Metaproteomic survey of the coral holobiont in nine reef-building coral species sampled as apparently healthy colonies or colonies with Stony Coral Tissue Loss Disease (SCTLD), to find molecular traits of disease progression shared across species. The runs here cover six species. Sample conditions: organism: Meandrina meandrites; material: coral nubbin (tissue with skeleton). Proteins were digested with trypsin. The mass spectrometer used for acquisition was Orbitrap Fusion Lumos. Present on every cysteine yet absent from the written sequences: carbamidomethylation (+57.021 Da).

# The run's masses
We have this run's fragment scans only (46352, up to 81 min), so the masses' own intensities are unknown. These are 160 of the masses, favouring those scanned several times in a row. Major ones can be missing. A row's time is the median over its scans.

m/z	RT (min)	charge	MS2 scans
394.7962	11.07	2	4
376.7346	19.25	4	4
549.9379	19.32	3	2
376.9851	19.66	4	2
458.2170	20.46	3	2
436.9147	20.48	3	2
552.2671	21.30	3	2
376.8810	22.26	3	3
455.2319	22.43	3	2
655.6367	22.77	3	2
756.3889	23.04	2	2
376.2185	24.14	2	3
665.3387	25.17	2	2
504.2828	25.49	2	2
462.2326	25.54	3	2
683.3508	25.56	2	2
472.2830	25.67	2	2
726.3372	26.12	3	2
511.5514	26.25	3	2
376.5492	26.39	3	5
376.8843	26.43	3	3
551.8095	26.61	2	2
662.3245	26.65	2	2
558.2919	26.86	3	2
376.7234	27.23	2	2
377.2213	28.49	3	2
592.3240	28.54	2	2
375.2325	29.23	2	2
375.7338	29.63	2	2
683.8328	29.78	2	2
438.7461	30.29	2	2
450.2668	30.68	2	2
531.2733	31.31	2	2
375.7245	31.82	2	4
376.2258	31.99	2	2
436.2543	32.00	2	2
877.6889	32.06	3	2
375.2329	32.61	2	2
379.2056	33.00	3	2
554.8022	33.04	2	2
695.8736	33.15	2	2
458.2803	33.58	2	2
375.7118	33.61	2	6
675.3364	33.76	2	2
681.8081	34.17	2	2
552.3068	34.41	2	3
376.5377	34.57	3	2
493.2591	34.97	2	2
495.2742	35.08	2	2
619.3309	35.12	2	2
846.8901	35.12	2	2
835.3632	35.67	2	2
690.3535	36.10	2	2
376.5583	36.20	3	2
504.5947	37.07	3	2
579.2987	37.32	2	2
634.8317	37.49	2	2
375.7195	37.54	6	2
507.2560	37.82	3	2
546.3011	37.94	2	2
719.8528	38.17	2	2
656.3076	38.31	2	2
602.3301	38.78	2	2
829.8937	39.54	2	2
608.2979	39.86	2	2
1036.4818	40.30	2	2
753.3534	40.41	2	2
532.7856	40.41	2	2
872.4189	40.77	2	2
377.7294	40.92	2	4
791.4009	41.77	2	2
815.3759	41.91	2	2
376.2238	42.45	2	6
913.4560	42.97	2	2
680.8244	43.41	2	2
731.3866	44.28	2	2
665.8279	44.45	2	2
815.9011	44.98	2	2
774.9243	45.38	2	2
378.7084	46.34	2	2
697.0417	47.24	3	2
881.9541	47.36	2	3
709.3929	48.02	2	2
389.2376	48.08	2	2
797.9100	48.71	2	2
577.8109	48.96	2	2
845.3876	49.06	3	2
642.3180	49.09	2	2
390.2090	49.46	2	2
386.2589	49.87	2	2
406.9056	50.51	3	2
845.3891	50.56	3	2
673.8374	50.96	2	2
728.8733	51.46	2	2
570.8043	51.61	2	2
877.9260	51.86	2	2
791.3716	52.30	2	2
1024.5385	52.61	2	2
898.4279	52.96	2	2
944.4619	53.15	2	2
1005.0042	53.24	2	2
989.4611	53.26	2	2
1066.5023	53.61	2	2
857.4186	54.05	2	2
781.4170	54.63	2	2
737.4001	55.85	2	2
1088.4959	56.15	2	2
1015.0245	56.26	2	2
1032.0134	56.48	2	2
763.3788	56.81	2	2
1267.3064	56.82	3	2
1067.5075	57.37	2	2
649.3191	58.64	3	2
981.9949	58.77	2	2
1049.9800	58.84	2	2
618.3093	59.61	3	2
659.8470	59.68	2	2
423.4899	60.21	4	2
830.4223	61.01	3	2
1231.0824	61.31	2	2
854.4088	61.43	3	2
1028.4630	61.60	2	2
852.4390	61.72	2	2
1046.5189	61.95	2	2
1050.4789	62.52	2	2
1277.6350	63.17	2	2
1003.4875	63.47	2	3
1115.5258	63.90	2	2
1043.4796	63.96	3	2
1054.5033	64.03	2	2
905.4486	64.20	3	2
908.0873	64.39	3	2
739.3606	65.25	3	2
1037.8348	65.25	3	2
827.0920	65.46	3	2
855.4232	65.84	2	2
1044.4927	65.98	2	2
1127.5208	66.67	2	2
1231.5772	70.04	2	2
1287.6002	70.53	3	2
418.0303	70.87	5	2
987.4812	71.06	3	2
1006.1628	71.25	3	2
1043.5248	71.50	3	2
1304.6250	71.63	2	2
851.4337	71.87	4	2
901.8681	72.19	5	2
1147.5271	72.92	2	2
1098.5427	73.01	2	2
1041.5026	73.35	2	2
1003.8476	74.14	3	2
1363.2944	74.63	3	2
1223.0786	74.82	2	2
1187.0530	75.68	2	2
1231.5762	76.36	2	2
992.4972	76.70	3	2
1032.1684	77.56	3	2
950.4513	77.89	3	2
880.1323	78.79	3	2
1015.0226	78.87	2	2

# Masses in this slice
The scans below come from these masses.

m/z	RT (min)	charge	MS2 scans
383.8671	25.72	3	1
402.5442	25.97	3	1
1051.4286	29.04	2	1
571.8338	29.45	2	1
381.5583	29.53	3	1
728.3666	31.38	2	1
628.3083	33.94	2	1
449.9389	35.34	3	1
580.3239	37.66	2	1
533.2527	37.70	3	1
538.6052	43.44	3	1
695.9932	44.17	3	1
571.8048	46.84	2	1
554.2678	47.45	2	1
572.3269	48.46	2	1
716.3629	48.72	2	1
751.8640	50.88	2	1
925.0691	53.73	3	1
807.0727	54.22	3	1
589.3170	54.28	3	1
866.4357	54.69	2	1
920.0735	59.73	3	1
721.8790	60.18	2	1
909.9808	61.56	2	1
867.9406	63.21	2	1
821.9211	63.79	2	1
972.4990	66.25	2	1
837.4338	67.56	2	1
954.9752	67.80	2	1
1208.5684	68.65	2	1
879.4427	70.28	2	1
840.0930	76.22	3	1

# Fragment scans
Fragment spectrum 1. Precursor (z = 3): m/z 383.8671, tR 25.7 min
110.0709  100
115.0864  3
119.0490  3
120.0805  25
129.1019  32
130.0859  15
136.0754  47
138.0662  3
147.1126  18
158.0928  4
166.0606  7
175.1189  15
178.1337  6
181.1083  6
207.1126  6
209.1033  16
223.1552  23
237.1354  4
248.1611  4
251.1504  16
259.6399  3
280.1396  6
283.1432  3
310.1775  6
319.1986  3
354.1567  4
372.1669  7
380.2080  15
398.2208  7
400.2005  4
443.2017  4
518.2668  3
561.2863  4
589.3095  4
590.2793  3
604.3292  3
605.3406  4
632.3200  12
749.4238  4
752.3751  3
Putative peptide: HIFYAHAYK
Match confidence: confident, 99%
Peak assignments: {"110.0709": "immonium H", "136.0754": "immonium Y", "129.1019": "y1-H2O", "120.0805": "immonium F", "223.1552": "a2", "147.1126": "y1", "209.1033": "int AH", "251.1504": "b2", "130.0859": "y1-NH3", "380.2080": "b3-H2O", "632.3200": "b5", "398.2208": "b3", "372.1669": "int YAH", "280.1396": "int AHA", "310.1775": "y2", "181.1083": "int AH-CO", "589.3095": "y5", "443.2017": "int YAHA", "561.2863": "b4", "259.6399": "y4^2", "752.3751": "y6", "518.2668": "y4", "604.3292": "a5"}

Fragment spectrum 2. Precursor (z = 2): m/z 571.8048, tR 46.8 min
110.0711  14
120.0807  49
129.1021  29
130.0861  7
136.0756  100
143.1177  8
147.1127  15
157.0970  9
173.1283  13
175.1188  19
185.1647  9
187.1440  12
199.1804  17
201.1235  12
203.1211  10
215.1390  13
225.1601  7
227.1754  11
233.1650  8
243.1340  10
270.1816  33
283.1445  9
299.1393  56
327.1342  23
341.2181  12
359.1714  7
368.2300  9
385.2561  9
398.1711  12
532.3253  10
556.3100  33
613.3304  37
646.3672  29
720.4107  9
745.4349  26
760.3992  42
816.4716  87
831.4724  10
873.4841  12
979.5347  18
Putative peptide: YYAVNFPLR
Match confidence: confident, 99%
Peak assignments: {"136.0756": "immonium Y", "816.4716": "y7", "299.1393": "a2", "120.0807": "immonium F", "646.3672": "y5", "745.4349": "y6", "327.1342": "b2", "175.1188": "y1", "979.5347": "y8", "398.1711": "b3", "532.3253": "y4", "385.2561": "y3", "368.2300": "y3-NH3", "359.1714": "int NFP"}

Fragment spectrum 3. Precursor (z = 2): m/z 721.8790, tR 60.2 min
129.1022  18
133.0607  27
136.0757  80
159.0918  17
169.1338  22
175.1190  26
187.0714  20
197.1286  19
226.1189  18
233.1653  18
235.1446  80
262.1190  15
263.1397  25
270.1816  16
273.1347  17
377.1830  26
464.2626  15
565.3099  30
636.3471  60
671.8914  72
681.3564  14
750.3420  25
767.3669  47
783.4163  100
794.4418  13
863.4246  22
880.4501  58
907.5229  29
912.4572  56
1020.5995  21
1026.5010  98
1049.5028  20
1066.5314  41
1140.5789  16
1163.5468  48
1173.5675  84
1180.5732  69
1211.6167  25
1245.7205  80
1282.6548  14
Putative peptide: VGIFNEFATAAFR
Match confidence: confident, 99%
Peak assignments: {"783.4163": "y7", "1026.5010": "y9", "1173.5675": "y10", "636.3471": "y6", "912.4572": "y8", "565.3099": "y5", "175.1190": "y1", "129.1022": "a2", "270.1816": "b3", "464.2626": "y4"}

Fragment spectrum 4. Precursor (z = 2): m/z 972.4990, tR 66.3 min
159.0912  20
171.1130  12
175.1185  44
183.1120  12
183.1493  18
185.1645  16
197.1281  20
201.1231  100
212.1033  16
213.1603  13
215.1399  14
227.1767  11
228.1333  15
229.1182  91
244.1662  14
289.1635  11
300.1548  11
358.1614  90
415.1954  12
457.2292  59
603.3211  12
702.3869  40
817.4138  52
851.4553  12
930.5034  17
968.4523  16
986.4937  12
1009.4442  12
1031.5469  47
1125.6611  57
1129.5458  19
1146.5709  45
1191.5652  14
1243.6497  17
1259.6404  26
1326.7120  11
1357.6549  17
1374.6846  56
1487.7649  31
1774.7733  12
Putative peptide: DIEVIDLDTIDVSNLNR
Match confidence: confident, 99%
Peak assignments: {"201.1231": "a2", "229.1182": "b2", "358.1614": "b3", "457.2292": "b4", "1374.6846": "y12", "817.4138": "y7", "1031.5469": "y9", "1146.5709": "y10", "175.1185": "y1", "702.3869": "y6", "1487.7649": "y13", "1259.6404": "y11", "197.1281": "int TI-H2O", "1129.5458": "y10-NH3", "1357.6549": "y12-NH3", "930.5034": "y8", "185.1645": "int VI-CO", "228.1333": "int NL", "215.1399": "int TI", "213.1603": "int VI", "603.3211": "y5", "289.1635": "y2"}

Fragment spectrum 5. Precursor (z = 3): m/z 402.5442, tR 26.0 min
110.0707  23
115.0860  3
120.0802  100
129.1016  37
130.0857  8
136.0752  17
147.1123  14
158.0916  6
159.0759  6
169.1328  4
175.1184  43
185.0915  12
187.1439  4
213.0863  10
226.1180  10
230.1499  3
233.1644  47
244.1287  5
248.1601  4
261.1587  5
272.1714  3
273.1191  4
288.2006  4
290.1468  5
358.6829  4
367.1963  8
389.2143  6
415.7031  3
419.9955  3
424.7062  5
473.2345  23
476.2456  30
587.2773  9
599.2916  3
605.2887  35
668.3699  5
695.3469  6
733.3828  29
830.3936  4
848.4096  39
Putative peptide: FLPDKESVDR
Match confidence: confident, 99%
Peak assignments: {"120.0802": "immonium F", "233.1644": "a2", "175.1184": "y1", "848.4096": "y7", "605.2887": "y5", "476.2456": "y4", "733.3828": "y6", "473.2345": "b4", "185.0915": "int PD-CO", "213.0863": "int PD", "587.2773": "y5-H2O", "367.1963": "y6^2", "158.0916": "y1-NH3", "389.2143": "y3", "290.1468": "y2", "244.1287": "int DK", "261.1587": "b2", "424.7062": "y7^2", "830.3936": "y7-H2O", "358.6829": "y6-NH3^2", "273.1191": "y2-NH3", "415.7031": "y7-H2O^2"}

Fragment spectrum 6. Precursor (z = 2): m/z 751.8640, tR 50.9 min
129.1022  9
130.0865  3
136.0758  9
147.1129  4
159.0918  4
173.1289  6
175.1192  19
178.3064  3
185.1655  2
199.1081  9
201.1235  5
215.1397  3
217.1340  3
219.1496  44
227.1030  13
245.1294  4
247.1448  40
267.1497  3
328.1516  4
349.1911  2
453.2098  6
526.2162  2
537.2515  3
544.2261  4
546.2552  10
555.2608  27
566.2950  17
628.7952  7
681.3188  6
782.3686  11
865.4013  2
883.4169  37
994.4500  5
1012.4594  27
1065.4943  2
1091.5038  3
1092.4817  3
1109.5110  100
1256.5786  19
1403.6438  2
Putative peptide: VFFPETTDIYDR
Match confidence: confident, 99%
Peak assignments: {"1109.5110": "y9", "219.1496": "a2", "247.1448": "b2", "883.4169": "y7", "555.2608": "y9^2", "1012.4594": "y8", "175.1192": "y1", "1256.5786": "y10", "566.2950": "y4", "227.1030": "int PE", "782.3686": "y6", "546.2552": "y9-H2O^2", "199.1081": "int PE-CO", "136.0758": "immonium Y", "628.7952": "y10^2", "453.2098": "y3", "681.3188": "y5", "994.4500": "y8-H2O", "544.2261": "int PETTD", "328.1516": "int PET", "245.1294": "int FP", "1091.5038": "y9-H2O", "217.1340": "int FP-CO", "1092.4817": "y9-NH3", "1403.6438": "y11", "865.4013": "y7-H2O"}

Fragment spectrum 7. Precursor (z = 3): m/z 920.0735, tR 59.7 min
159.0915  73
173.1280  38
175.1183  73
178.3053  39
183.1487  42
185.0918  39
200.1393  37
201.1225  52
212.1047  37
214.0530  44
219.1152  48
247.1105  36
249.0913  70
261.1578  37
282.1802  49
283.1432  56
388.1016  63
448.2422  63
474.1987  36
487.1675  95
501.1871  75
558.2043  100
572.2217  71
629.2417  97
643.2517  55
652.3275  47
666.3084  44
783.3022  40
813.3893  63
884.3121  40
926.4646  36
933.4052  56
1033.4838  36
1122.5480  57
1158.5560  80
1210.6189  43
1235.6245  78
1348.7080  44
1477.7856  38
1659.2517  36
Putative peptide: M(ox)VEYEDAQSYAEDNGLLFMETSAK isolated at M+1
Match confidence: fairly confident, 90%
Peak assignments: {"813.3893": "y7", "201.1225": "y2-NH3", "219.1152": "a2", "666.3084": "y6", "1210.6189": "y11", "783.3022": "b6", "200.1393": "y2-H2O", "247.1105": "b2", "926.4646": "y8"}

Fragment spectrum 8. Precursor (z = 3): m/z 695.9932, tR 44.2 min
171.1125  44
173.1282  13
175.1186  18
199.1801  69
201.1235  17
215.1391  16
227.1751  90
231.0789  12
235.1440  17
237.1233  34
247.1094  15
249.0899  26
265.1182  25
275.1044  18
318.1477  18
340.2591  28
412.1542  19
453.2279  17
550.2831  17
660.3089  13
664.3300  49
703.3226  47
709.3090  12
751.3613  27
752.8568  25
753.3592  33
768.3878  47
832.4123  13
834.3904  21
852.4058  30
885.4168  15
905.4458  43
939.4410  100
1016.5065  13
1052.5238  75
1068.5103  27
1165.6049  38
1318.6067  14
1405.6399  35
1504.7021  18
Putative peptide: AVM(ox)TYVSSYYHAFTSSQK
Match confidence: confident, 99%
Peak assignments: {"768.3878": "y7", "703.3226": "y12^2", "171.1125": "b2", "905.4458": "y8", "1405.6399": "y12", "753.3592": "y13^2 M+1", "1068.5103": "y9", "751.3613": "y7-NH3", "752.8568": "y13^2", "834.3904": "y14^2", "412.1542": "int M(ox)TY", "318.1477": "b3", "1504.7021": "y13", "453.2279": "y8^2", "550.2831": "y5", "1318.6067": "y11"}

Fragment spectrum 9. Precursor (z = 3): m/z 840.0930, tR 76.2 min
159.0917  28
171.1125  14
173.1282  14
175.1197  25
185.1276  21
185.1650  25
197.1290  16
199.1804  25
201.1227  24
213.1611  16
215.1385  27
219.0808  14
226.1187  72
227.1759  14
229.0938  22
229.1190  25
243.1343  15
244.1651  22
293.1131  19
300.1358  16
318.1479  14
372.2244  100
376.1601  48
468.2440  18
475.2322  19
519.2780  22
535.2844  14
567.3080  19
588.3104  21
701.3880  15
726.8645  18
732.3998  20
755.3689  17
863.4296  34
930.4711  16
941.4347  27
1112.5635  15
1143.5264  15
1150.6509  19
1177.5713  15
Putative peptide: NNFVLIYELLDEIADYGYPQK isolated at M+1
Match confidence: fairly confident, 90%
Peak assignments: {"372.2244": "y3", "376.1601": "b3", "941.4347": "y8", "229.0938": "b2", "519.2780": "int LIYE", "588.3104": "b5", "475.2322": "b4", "755.3689": "y6", "701.3880": "b6", "535.2844": "y4"}

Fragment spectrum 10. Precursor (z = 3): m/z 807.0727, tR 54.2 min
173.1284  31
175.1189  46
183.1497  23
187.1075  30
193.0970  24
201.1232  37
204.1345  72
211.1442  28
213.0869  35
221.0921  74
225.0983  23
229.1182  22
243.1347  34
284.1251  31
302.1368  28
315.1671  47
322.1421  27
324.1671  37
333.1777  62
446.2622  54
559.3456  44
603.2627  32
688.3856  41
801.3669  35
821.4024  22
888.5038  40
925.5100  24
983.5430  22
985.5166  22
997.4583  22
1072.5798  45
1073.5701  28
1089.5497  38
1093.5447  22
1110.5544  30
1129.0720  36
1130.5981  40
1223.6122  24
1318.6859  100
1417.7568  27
Putative peptide: YGTEDLVSHVSTGGGASLELLEGK
Match confidence: confident, 99%
Peak assignments: {"1318.6859": "y14", "221.0921": "b2", "204.1345": "y2", "333.1777": "y3", "446.2622": "y4", "315.1671": "y3-H2O", "559.3456": "y5", "688.3856": "y6", "888.5038": "y8", "1130.5981": "y12", "201.1232": "int SL", "324.1671": "int VSH", "243.1347": "int LE", "173.1284": "int SL-CO", "187.1075": "y2-NH3", "1417.7568": "y15", "322.1421": "b3", "193.0970": "a2", "225.0983": "int SH", "229.1182": "int DL"}

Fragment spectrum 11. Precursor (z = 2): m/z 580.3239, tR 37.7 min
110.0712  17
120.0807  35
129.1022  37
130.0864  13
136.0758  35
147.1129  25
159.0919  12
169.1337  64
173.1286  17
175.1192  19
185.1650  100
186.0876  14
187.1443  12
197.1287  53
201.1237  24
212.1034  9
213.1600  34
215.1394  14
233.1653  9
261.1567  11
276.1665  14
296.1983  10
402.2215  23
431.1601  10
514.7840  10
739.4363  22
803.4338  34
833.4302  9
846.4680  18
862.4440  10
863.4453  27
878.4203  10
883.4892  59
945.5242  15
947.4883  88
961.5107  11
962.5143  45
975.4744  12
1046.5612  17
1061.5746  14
Putative peptide: IVGSPM(ox)ADLLK
Match confidence: fairly confident, 90%
Peak assignments: {"185.1650": "a2", "947.4883": "y9", "883.4892": "y9-CH4SO", "129.1022": "y1-H2O", "803.4338": "y7", "213.1600": "b2", "147.1129": "y1", "402.2215": "y7^2", "739.4363": "y7-CH4SO", "1046.5612": "y10", "130.0864": "y1-NH3", "431.1601": "int PM(ox)AD"}

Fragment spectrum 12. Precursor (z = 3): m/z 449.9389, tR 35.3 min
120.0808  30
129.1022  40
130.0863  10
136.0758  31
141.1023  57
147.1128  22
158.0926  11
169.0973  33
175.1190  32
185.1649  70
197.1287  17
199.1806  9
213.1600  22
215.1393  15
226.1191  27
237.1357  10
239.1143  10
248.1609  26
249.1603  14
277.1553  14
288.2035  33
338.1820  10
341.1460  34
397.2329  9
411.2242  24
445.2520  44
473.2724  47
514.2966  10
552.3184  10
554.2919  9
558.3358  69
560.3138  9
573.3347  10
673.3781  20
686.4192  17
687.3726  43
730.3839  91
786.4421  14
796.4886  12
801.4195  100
Putative peptide: ITVHTPLIPQTK
Match confidence: fairly confident, 90%
Peak assignments: {"558.3358": "y10-H2O^2", "473.2724": "y4", "129.1022": "y1-H2O", "248.1609": "y2", "147.1128": "y1", "197.1287": "b2-H2O", "215.1393": "b2", "796.4886": "y7", "338.1820": "int TVH", "552.3184": "b5", "130.0863": "y1-NH3"}

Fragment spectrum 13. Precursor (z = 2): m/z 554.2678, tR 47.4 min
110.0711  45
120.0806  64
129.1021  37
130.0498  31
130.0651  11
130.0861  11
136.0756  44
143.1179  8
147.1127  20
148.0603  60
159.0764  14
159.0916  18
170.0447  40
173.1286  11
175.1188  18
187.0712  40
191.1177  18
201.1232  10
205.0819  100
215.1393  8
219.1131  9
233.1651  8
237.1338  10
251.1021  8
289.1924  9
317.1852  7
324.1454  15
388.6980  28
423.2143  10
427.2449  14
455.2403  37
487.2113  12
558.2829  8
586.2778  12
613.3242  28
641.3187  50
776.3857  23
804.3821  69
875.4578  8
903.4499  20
Putative peptide: AFVHWYVGE
Match confidence: confident, 99%
Peak assignments: {"205.0819": "y2", "804.3821": "b6", "120.0806": "immonium F", "148.0603": "y1", "641.3187": "b5", "110.0711": "immonium H", "136.0756": "immonium Y", "187.0712": "y2-H2O", "455.2403": "b4", "130.0498": "y1-H2O", "613.3242": "a5", "776.3857": "a6", "903.4499": "b7", "159.0916": "immonium W", "191.1177": "a2", "324.1454": "int HW", "427.2449": "a4", "487.2113": "int HWY", "586.2778": "int VHWY", "237.1338": "int VH", "423.2143": "int VHW", "219.1131": "b2", "875.4578": "a7"}

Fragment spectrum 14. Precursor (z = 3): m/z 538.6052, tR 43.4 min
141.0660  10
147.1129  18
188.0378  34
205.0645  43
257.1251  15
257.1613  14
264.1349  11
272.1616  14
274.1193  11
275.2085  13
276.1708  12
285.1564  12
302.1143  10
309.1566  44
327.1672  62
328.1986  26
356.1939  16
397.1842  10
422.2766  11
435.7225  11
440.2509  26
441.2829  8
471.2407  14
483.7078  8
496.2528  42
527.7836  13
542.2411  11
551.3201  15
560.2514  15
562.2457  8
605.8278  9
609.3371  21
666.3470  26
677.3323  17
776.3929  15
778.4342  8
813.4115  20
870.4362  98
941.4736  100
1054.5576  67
Putative peptide: GM(ox)AGAGVLAGFDEFKK
Match confidence: confident, 99%
Peak assignments: {"941.4736": "y8", "870.4362": "y7", "1054.5576": "y9", "205.0645": "b2", "496.2528": "b7-CH4SO", "666.3470": "y5", "609.3371": "b8-CH4SO", "813.4115": "y6", "147.1129": "y1", "257.1251": "int AGAG", "560.2514": "b7", "551.3201": "y4", "471.2407": "y8^2", "527.7836": "y9^2", "275.2085": "y2", "276.1708": "int FK", "285.1564": "int GAGV", "542.2411": "b7-H2O", "422.2766": "y3", "435.7225": "y7^2", "141.0660": "b2-CH4SO", "397.1842": "b6-CH4SO", "605.8278": "y11^2"}

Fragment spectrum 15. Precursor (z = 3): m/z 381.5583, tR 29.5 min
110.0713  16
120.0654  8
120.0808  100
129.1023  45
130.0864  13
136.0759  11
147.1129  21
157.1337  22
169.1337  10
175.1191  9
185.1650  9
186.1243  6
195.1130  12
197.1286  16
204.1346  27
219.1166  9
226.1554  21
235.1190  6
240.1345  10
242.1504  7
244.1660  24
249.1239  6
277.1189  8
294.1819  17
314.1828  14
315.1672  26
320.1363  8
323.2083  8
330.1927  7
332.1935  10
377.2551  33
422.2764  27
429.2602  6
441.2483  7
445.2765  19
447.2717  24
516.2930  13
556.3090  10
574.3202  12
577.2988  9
Putative peptide: KPPVFELQGK
Match confidence: confident, 99%
Peak assignments: {"120.0808": "immonium F", "129.1023": "y1-H2O", "204.1346": "y2", "422.2764": "b4", "315.1672": "y3-NH3", "147.1129": "y1", "226.1554": "b2", "445.2765": "y4", "294.1819": "int PPV", "197.1286": "int PV", "314.1828": "y3-H2O", "130.0864": "y1-NH3", "195.1130": "int PP", "574.3202": "y5", "332.1935": "y3", "169.1337": "int PV-CO", "556.3090": "y5-H2O", "277.1189": "int FE", "323.2083": "b3", "441.2483": "int PPVF", "242.1504": "int LQ", "249.1239": "int FE-CO", "186.1243": "y2-H2O"}

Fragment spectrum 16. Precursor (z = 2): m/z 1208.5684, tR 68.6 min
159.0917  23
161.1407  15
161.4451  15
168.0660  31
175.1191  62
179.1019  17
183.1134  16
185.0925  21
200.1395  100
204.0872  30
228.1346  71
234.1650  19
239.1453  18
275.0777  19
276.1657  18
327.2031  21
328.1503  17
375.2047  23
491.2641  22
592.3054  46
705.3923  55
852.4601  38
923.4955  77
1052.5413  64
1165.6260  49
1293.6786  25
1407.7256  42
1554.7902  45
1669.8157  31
Putative peptide: NIVSADM(ox)DFNQLEAFLTSQTR
Match confidence: fairly confident, 90%
Peak assignments: {"200.1395": "a2", "923.4955": "y8", "228.1346": "b2", "1052.5413": "y9", "175.1191": "y1", "705.3923": "y6", "1165.6260": "y10", "592.3054": "y5", "1554.7902": "y13", "1407.7256": "y12", "852.4601": "y7", "1669.8157": "y14", "1293.6786": "y11", "491.2641": "y4", "327.2031": "b3", "276.1657": "y2"}

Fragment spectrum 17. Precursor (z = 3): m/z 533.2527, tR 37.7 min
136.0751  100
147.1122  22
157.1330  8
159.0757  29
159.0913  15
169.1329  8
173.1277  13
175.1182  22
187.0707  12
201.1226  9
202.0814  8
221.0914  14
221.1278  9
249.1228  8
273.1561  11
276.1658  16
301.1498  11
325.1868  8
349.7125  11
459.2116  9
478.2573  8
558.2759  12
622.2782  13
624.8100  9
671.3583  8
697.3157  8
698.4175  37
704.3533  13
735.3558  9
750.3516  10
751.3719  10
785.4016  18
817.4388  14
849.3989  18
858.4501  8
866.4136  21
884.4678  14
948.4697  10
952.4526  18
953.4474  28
Putative peptide: DAYSGGVVNLYHM(ox)R
Match confidence: confident, 99%
Peak assignments: {"136.0751": "immonium Y", "159.0757": "a2", "175.1182": "y1", "849.3989": "y6", "785.4016": "y6-CH4SO", "884.4678": "y7-CH4SO", "622.2782": "y4", "558.2759": "y4-CH4SO", "187.0707": "b2", "301.1498": "int SGGV", "948.4697": "y7", "459.2116": "y3", "735.3558": "y5", "624.8100": "y11^2", "671.3583": "y5-CH4SO", "202.0814": "int SGG"}

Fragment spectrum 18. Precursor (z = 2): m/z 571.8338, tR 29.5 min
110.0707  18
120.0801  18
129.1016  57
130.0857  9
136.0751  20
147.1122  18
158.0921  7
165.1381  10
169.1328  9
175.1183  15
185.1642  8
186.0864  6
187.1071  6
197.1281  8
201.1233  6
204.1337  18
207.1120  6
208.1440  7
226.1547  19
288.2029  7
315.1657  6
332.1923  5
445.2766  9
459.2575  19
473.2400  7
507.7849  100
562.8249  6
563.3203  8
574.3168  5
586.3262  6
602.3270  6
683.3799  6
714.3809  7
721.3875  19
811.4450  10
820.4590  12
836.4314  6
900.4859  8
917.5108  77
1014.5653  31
Same neutral mass as scan 15, at another charge and at about the same time. Shared peaks include scan 15's b2, y1, y2, y3, y4 and y5.
Putative peptide: KPPVFELQGK
Match confidence: confident, 99%
Peak assignments: {"507.7849": "y9^2", "917.5108": "y8", "129.1016": "y1-H2O", "1014.5653": "y9", "459.2575": "y8^2", "226.1547": "b2", "721.3875": "y6", "120.0801": "immonium F", "204.1337": "y2", "147.1122": "y1", "820.4590": "y7", "169.1328": "int PV-CO", "130.0857": "y1-NH3", "445.2766": "y4", "197.1281": "int PV", "900.4859": "y8-NH3", "563.3203": "parent-NH3^2", "473.2400": "int PVFE", "208.1440": "b2-H2O", "714.3809": "int PVFELQ", "158.0921": "int QG-CO", "315.1657": "y3-NH3", "562.8249": "parent-H2O^2", "683.3799": "int PPVFEL", "186.0864": "int QG", "187.1071": "y2-NH3", "586.3262": "int PVFEL", "574.3168": "y5", "332.1923": "y3"}

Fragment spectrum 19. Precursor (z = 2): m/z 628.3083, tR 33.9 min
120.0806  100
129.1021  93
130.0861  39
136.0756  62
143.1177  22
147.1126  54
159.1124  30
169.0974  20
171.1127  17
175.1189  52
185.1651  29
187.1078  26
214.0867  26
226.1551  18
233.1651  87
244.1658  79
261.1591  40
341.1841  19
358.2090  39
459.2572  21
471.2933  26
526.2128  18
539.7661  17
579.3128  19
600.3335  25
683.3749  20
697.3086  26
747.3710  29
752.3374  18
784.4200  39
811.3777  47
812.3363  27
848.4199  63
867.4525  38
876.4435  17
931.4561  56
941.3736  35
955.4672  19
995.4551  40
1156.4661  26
Putative peptide: LFM(ox)TM(ox)EINPK
Match confidence: confident, 99%
Peak assignments: {"120.0806": "immonium F", "129.1021": "y1-H2O", "233.1651": "a2", "244.1658": "y2", "848.4199": "y7", "931.4561": "y8-CH4SO", "147.1126": "y1", "261.1591": "b2", "995.4551": "y8", "784.4200": "y7-CH4SO", "358.2090": "y3", "130.0861": "y1-NH3", "747.3710": "y6", "471.2933": "y4", "600.3335": "y5", "683.3749": "y6-CH4SO", "341.1841": "y3-NH3", "226.1551": "y2-H2O"}

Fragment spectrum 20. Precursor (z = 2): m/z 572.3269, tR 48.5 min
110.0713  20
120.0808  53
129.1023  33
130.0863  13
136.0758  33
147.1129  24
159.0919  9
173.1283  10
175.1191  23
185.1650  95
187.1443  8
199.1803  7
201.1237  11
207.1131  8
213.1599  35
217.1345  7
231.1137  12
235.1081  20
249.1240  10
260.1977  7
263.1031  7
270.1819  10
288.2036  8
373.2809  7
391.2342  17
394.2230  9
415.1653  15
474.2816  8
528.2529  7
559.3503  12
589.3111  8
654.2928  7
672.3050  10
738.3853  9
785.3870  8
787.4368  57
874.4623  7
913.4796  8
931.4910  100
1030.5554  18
Against scan 11, the neutral mass is about 15.99 Da lighter. Recurring here: scan 11's b2 and y1. Shifted by that mass, divided by the ion's charge: that scan's y7 to 787.4368, y7^2 to 394.2230, y9 to 931.4910, y10 to 1030.5554.
Putative peptide: IVGSPMADLLK
Match confidence: confident, 99%
Peak assignments: {"931.4910": "y9", "185.1650": "a2", "787.4368": "y7", "213.1599": "b2", "129.1023": "y1-H2O", "147.1129": "y1", "1030.5554": "y10", "415.1653": "int PMAD", "130.0863": "y1-NH3", "559.3503": "y5", "270.1819": "b3", "394.2230": "y7^2", "913.4796": "y9-H2O", "373.2809": "y3", "528.2529": "int PMADL", "874.4623": "y8", "260.1977": "y2"}

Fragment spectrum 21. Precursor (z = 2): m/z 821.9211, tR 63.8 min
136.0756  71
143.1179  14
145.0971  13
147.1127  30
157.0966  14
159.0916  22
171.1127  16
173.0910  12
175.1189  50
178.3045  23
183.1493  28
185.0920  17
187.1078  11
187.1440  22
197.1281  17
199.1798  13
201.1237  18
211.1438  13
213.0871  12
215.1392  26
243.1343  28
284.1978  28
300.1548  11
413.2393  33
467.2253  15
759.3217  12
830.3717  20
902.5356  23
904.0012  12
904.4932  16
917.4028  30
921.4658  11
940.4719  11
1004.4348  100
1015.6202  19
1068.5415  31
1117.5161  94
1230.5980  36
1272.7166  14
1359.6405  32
Putative peptide: GLIEIISSAYEYER
Match confidence: confident, 99%
Peak assignments: {"1004.4348": "y8", "1117.5161": "y9", "136.0756": "immonium Y", "175.1189": "y1", "1230.5980": "y10", "413.2393": "b4", "1359.6405": "y11", "917.4028": "y7", "284.1978": "b3", "243.1343": "int IE", "215.1392": "int IE-CO", "830.3717": "y6", "201.1237": "int IS", "171.1127": "b2", "467.2253": "y3", "143.1179": "a2"}

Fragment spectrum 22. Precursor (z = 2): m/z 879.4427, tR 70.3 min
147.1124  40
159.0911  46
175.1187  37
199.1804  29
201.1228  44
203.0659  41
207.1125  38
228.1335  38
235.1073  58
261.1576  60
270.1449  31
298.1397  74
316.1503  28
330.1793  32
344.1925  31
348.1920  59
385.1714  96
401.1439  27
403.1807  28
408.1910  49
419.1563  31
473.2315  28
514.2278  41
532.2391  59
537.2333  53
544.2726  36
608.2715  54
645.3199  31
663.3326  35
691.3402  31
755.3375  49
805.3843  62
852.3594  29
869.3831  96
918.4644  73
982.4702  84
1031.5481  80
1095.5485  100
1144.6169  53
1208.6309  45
Putative peptide: unknown

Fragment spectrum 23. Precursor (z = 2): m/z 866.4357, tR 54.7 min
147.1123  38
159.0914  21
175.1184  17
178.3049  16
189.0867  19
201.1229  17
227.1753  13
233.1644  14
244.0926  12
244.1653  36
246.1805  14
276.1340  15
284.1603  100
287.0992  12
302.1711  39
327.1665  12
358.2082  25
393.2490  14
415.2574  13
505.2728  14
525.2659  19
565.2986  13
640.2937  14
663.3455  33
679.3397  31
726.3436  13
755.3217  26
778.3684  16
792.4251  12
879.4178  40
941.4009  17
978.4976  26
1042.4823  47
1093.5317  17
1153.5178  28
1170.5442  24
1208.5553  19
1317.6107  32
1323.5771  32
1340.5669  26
Putative peptide: unidentified

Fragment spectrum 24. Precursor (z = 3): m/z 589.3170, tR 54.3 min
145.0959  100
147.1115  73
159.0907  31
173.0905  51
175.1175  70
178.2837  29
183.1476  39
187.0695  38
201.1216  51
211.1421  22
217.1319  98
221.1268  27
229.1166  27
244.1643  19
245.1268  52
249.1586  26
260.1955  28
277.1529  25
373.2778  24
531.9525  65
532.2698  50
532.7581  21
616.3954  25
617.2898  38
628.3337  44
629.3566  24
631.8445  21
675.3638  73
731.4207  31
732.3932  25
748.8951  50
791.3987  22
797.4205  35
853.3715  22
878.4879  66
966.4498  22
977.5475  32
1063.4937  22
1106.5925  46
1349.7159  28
Putative peptide: TAPFSGVEVFN(deam)KDLLK
Match confidence: confident, 99%
Peak assignments: {"145.0959": "a2", "217.1319": "int PF-CO", "675.3638": "y12^2", "147.1115": "y1", "878.4879": "y7", "531.9525": "y14^3", "245.1268": "int PF", "201.1216": "int VE-CO", "173.0905": "b2", "748.8951": "y13^2", "1106.5925": "y9", "617.2898": "int PFSGVE", "797.4205": "y14^2", "977.5475": "y8", "731.4207": "y6", "1349.7159": "y12", "260.1955": "y2", "229.1166": "int VE", "616.3954": "y5", "373.2778": "y3", "631.8445": "y11^2"}

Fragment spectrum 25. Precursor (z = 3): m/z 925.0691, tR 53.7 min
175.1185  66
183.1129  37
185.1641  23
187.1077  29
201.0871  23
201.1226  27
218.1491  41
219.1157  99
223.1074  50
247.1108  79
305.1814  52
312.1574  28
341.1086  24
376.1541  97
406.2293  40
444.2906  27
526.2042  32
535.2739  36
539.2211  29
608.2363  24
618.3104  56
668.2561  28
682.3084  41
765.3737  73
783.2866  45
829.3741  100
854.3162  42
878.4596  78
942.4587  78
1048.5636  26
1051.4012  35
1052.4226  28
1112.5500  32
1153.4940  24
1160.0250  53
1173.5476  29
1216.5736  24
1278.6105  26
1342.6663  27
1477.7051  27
Putative peptide: M(ox)VEYEDAQSYAEDNGLLFM(ox)ETSAK
Match confidence: confident, 99%
Peak assignments: {"829.3741": "y7", "219.1157": "a2", "376.1541": "b3", "247.1108": "b2", "942.4587": "y8", "878.4596": "y8-CH4SO", "765.3737": "y7-CH4SO", "618.3104": "y6-CH4SO", "305.1814": "y3", "783.2866": "b6", "854.3162": "b7", "682.3084": "y6", "218.1491": "y2", "406.2293": "y4", "183.1129": "b2-CH4SO", "535.2739": "y5", "1051.4012": "b9-H2O", "1112.5500": "y10", "539.2211": "b4", "312.1574": "b3-CH4SO", "668.2561": "b5", "201.1226": "y2-NH3", "1477.7051": "y14-CH4SO", "1048.5636": "y10-CH4SO", "201.0871": "int AE"}

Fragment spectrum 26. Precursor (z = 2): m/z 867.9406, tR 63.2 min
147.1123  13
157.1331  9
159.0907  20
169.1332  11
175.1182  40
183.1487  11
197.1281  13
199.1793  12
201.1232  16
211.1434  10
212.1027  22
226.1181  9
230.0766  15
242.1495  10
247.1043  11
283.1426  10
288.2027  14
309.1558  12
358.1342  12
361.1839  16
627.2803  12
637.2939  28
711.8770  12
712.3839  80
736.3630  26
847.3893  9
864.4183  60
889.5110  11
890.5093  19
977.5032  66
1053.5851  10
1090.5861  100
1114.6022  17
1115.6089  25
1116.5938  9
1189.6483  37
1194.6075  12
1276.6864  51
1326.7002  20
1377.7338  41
Putative peptide: DNQTSVLIQVFEGER
Match confidence: confident, 99%
Peak assignments: {"1090.5861": "y9", "977.5032": "y8", "864.4183": "y7", "1276.6864": "y11", "1377.7338": "y12", "175.1182": "y1", "1189.6483": "y10", "637.2939": "y5", "736.3630": "y6", "361.1839": "y3", "230.0766": "b2", "358.1342": "b3", "242.1495": "int IQ", "847.3893": "y7-NH3"}

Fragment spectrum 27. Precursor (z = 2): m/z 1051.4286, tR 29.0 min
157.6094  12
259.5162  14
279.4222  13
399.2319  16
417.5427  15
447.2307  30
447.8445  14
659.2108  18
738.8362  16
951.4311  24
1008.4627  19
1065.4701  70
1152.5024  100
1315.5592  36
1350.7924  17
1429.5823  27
Putative peptide: GAEEGDNNYSGGGGGGFETNGR
Match confidence: fairly confident, 90%
Peak assignments: {"1152.5024": "y13", "1065.4701": "y12", "1315.5592": "y14", "447.2307": "y4", "1429.5823": "y15", "951.4311": "y10", "1008.4627": "y11"}

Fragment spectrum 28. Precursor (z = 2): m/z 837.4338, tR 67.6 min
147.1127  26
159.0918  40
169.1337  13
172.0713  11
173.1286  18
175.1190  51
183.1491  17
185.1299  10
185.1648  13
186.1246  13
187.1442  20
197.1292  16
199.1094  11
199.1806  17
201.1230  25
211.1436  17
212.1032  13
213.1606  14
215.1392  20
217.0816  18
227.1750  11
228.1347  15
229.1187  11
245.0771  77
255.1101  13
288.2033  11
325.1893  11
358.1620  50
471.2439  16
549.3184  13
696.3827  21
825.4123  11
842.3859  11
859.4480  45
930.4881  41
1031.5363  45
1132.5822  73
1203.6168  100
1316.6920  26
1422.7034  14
Putative peptide: DELLATTAYFFVQR
Match confidence: confident, 99%
Peak assignments: {"1203.6168": "y10", "245.0771": "b2", "1132.5822": "y9", "175.1190": "y1", "358.1620": "b3", "859.4480": "y6", "1031.5363": "y8", "930.4881": "y7", "1316.6920": "y11", "696.3827": "y5", "217.0816": "a2", "199.1806": "int LL-CO", "471.2439": "b4", "228.1347": "int VQ", "549.3184": "y4", "227.1750": "int LL", "185.1299": "int LA"}

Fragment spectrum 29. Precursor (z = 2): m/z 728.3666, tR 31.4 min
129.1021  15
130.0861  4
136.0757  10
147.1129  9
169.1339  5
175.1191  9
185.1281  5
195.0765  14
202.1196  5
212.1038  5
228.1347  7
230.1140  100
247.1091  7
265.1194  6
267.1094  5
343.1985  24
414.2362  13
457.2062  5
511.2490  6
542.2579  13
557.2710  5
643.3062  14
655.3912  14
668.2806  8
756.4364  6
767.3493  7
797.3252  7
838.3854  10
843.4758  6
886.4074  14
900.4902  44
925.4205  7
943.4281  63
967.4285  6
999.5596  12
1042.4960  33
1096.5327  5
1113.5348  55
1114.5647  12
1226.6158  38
Putative peptide: TQIAVGGWTHEEK
Match confidence: confident, 99%
Peak assignments: {"230.1140": "b2", "943.4281": "y8", "1113.5348": "y10", "1226.6158": "y11", "1042.4960": "y9", "343.1985": "b3", "129.1021": "y1-H2O", "886.4074": "y7", "643.3062": "y5", "414.2362": "b4", "542.2579": "y4", "147.1129": "y1", "925.4205": "y8-H2O", "202.1196": "a2", "212.1038": "b2-H2O", "267.1094": "int HE", "185.1281": "int IA", "557.2710": "y10^2", "130.0861": "y1-NH3"}
Probably mixed in: LNNDVGSTPIQAAR (2+, m/z 728.38): y1 175.1191, b2 228.1347, b4 457.2062, y6 655.3912, y7 756.4364, y8 843.4758, y9 900.4902, y10 999.5596

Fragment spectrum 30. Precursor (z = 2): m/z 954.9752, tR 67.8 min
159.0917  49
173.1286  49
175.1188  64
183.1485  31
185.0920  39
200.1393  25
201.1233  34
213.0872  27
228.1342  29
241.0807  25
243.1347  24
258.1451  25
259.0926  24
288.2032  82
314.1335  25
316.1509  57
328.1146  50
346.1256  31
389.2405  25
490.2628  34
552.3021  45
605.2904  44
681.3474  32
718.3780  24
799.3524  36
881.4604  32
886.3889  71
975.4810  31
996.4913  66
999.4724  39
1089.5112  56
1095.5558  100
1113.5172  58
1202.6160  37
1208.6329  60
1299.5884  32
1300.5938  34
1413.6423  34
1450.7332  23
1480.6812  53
Putative peptide: EESINQIVDSLEYLEK
Match confidence: confident, 99%
Peak assignments: {"1095.5558": "y9", "996.4913": "y8", "1208.6329": "y10", "316.1509": "int DSL", "328.1146": "b3-H2O", "552.3021": "y4", "881.4604": "y7", "681.3474": "y5", "346.1256": "b3", "241.0807": "b2-H2O", "258.1451": "y2-H2O", "389.2405": "y3", "259.0926": "b2", "1450.7332": "y12"}

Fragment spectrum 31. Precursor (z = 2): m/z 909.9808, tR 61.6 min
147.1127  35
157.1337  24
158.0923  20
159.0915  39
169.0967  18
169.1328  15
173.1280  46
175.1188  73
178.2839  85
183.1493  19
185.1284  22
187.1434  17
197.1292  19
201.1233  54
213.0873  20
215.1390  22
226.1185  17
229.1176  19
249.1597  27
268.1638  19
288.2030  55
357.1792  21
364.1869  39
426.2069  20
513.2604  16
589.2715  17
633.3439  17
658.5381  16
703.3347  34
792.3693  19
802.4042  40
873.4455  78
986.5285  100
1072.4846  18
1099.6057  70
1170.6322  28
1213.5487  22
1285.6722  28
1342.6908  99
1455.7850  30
Putative peptide: SLYIGDAILAVNGEDLR
Match confidence: confident, 99%
Peak assignments: {"986.5285": "y9", "1342.6908": "y13", "873.4455": "y8", "175.1188": "y1", "1099.6057": "y10", "288.2030": "y2", "201.1233": "b2", "173.1280": "a2", "802.4042": "y7", "364.1869": "b3", "703.3347": "y6", "1455.7850": "y14", "1285.6722": "y12", "1170.6322": "y11", "157.1337": "int AI-CO", "185.1284": "int AI", "357.1792": "int IGDA", "158.0923": "y1-NH3", "229.1176": "int DL"}

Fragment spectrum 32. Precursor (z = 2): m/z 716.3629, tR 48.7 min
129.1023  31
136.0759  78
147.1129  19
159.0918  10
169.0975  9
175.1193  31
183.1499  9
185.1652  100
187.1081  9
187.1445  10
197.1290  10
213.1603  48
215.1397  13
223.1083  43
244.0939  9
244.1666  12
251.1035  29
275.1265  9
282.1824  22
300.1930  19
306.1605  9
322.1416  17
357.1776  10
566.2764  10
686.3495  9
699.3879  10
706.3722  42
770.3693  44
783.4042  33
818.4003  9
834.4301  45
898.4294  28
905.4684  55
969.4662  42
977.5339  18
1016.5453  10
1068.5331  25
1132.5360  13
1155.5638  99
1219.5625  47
Putative peptide: IVSYAQGFM(ox)LMR
Match confidence: fairly confident, 90%
Other possibilities: IVSYAQGFMLM(ox)R [doubtful, 10%]
Peak assignments for the first candidate: {"185.1652": "a2", "1155.5638": "y10-CH4SO", "136.0759": "immonium Y", "905.4684": "y8-CH4SO", "213.1603": "b2", "1219.5625": "y10", "834.4301": "y7-CH4SO", "770.3693": "y6", "223.1083": "int SY-CO", "969.4662": "y8", "706.3722": "y6-CH4SO", "175.1193": "y1", "251.1035": "int SY", "898.4294": "y7", "1068.5331": "y9-CH4SO", "282.1824": "b3-H2O", "300.1930": "b3", "322.1416": "int SYA", "1132.5360": "y9", "566.2764": "y4", "306.1605": "y2", "169.0975": "int VS-H2O", "187.1081": "int VS"}

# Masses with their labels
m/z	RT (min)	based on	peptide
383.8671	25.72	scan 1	HIFYAHAYK
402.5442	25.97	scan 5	FLPDKESVDR
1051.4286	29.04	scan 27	GAEEGDNNYSGGGGGGFETNGR
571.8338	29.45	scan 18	KPPVFELQGK
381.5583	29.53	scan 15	KPPVFELQGK
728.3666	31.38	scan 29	TQIAVGGWTHEEK
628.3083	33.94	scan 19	LFM(ox)TM(ox)EINPK
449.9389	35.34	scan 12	ITVHTPLIPQTK
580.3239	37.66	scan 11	IVGSPM(ox)ADLLK
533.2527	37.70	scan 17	DAYSGGVVNLYHM(ox)R
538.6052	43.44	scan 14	GM(ox)AGAGVLAGFDEFKK
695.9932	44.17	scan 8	AVM(ox)TYVSSYYHAFTSSQK
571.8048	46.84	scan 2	YYAVNFPLR
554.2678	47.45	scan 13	AFVHWYVGE
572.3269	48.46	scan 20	IVGSPMADLLK
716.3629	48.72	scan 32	IVSYAQGFM(ox)LMR (site uncertain)
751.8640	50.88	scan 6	VFFPETTDIYDR
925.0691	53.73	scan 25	M(ox)VEYEDAQSYAEDNGLLFM(ox)ETSAK
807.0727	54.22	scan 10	YGTEDLVSHVSTGGGASLELLEGK
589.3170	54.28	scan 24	TAPFSGVEVFN(deam)KDLLK
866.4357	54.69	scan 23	no label
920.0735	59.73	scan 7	M(ox)VEYEDAQSYAEDNGLLFMETSAK isolated at M+1
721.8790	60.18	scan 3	VGIFNEFATAAFR
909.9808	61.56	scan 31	SLYIGDAILAVNGEDLR
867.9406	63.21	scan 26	DNQTSVLIQVFEGER
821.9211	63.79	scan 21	GLIEIISSAYEYER
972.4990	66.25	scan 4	DIEVIDLDTIDVSNLNR
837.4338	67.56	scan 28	DELLATTAYFFVQR
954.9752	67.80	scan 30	EESINQIVDSLEYLEK
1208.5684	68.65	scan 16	NIVSADM(ox)DFNQLEAFLTSQTR
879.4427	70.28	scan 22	no label
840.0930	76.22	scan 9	NNFVLIYELLDEIADYGYPQK isolated at M+1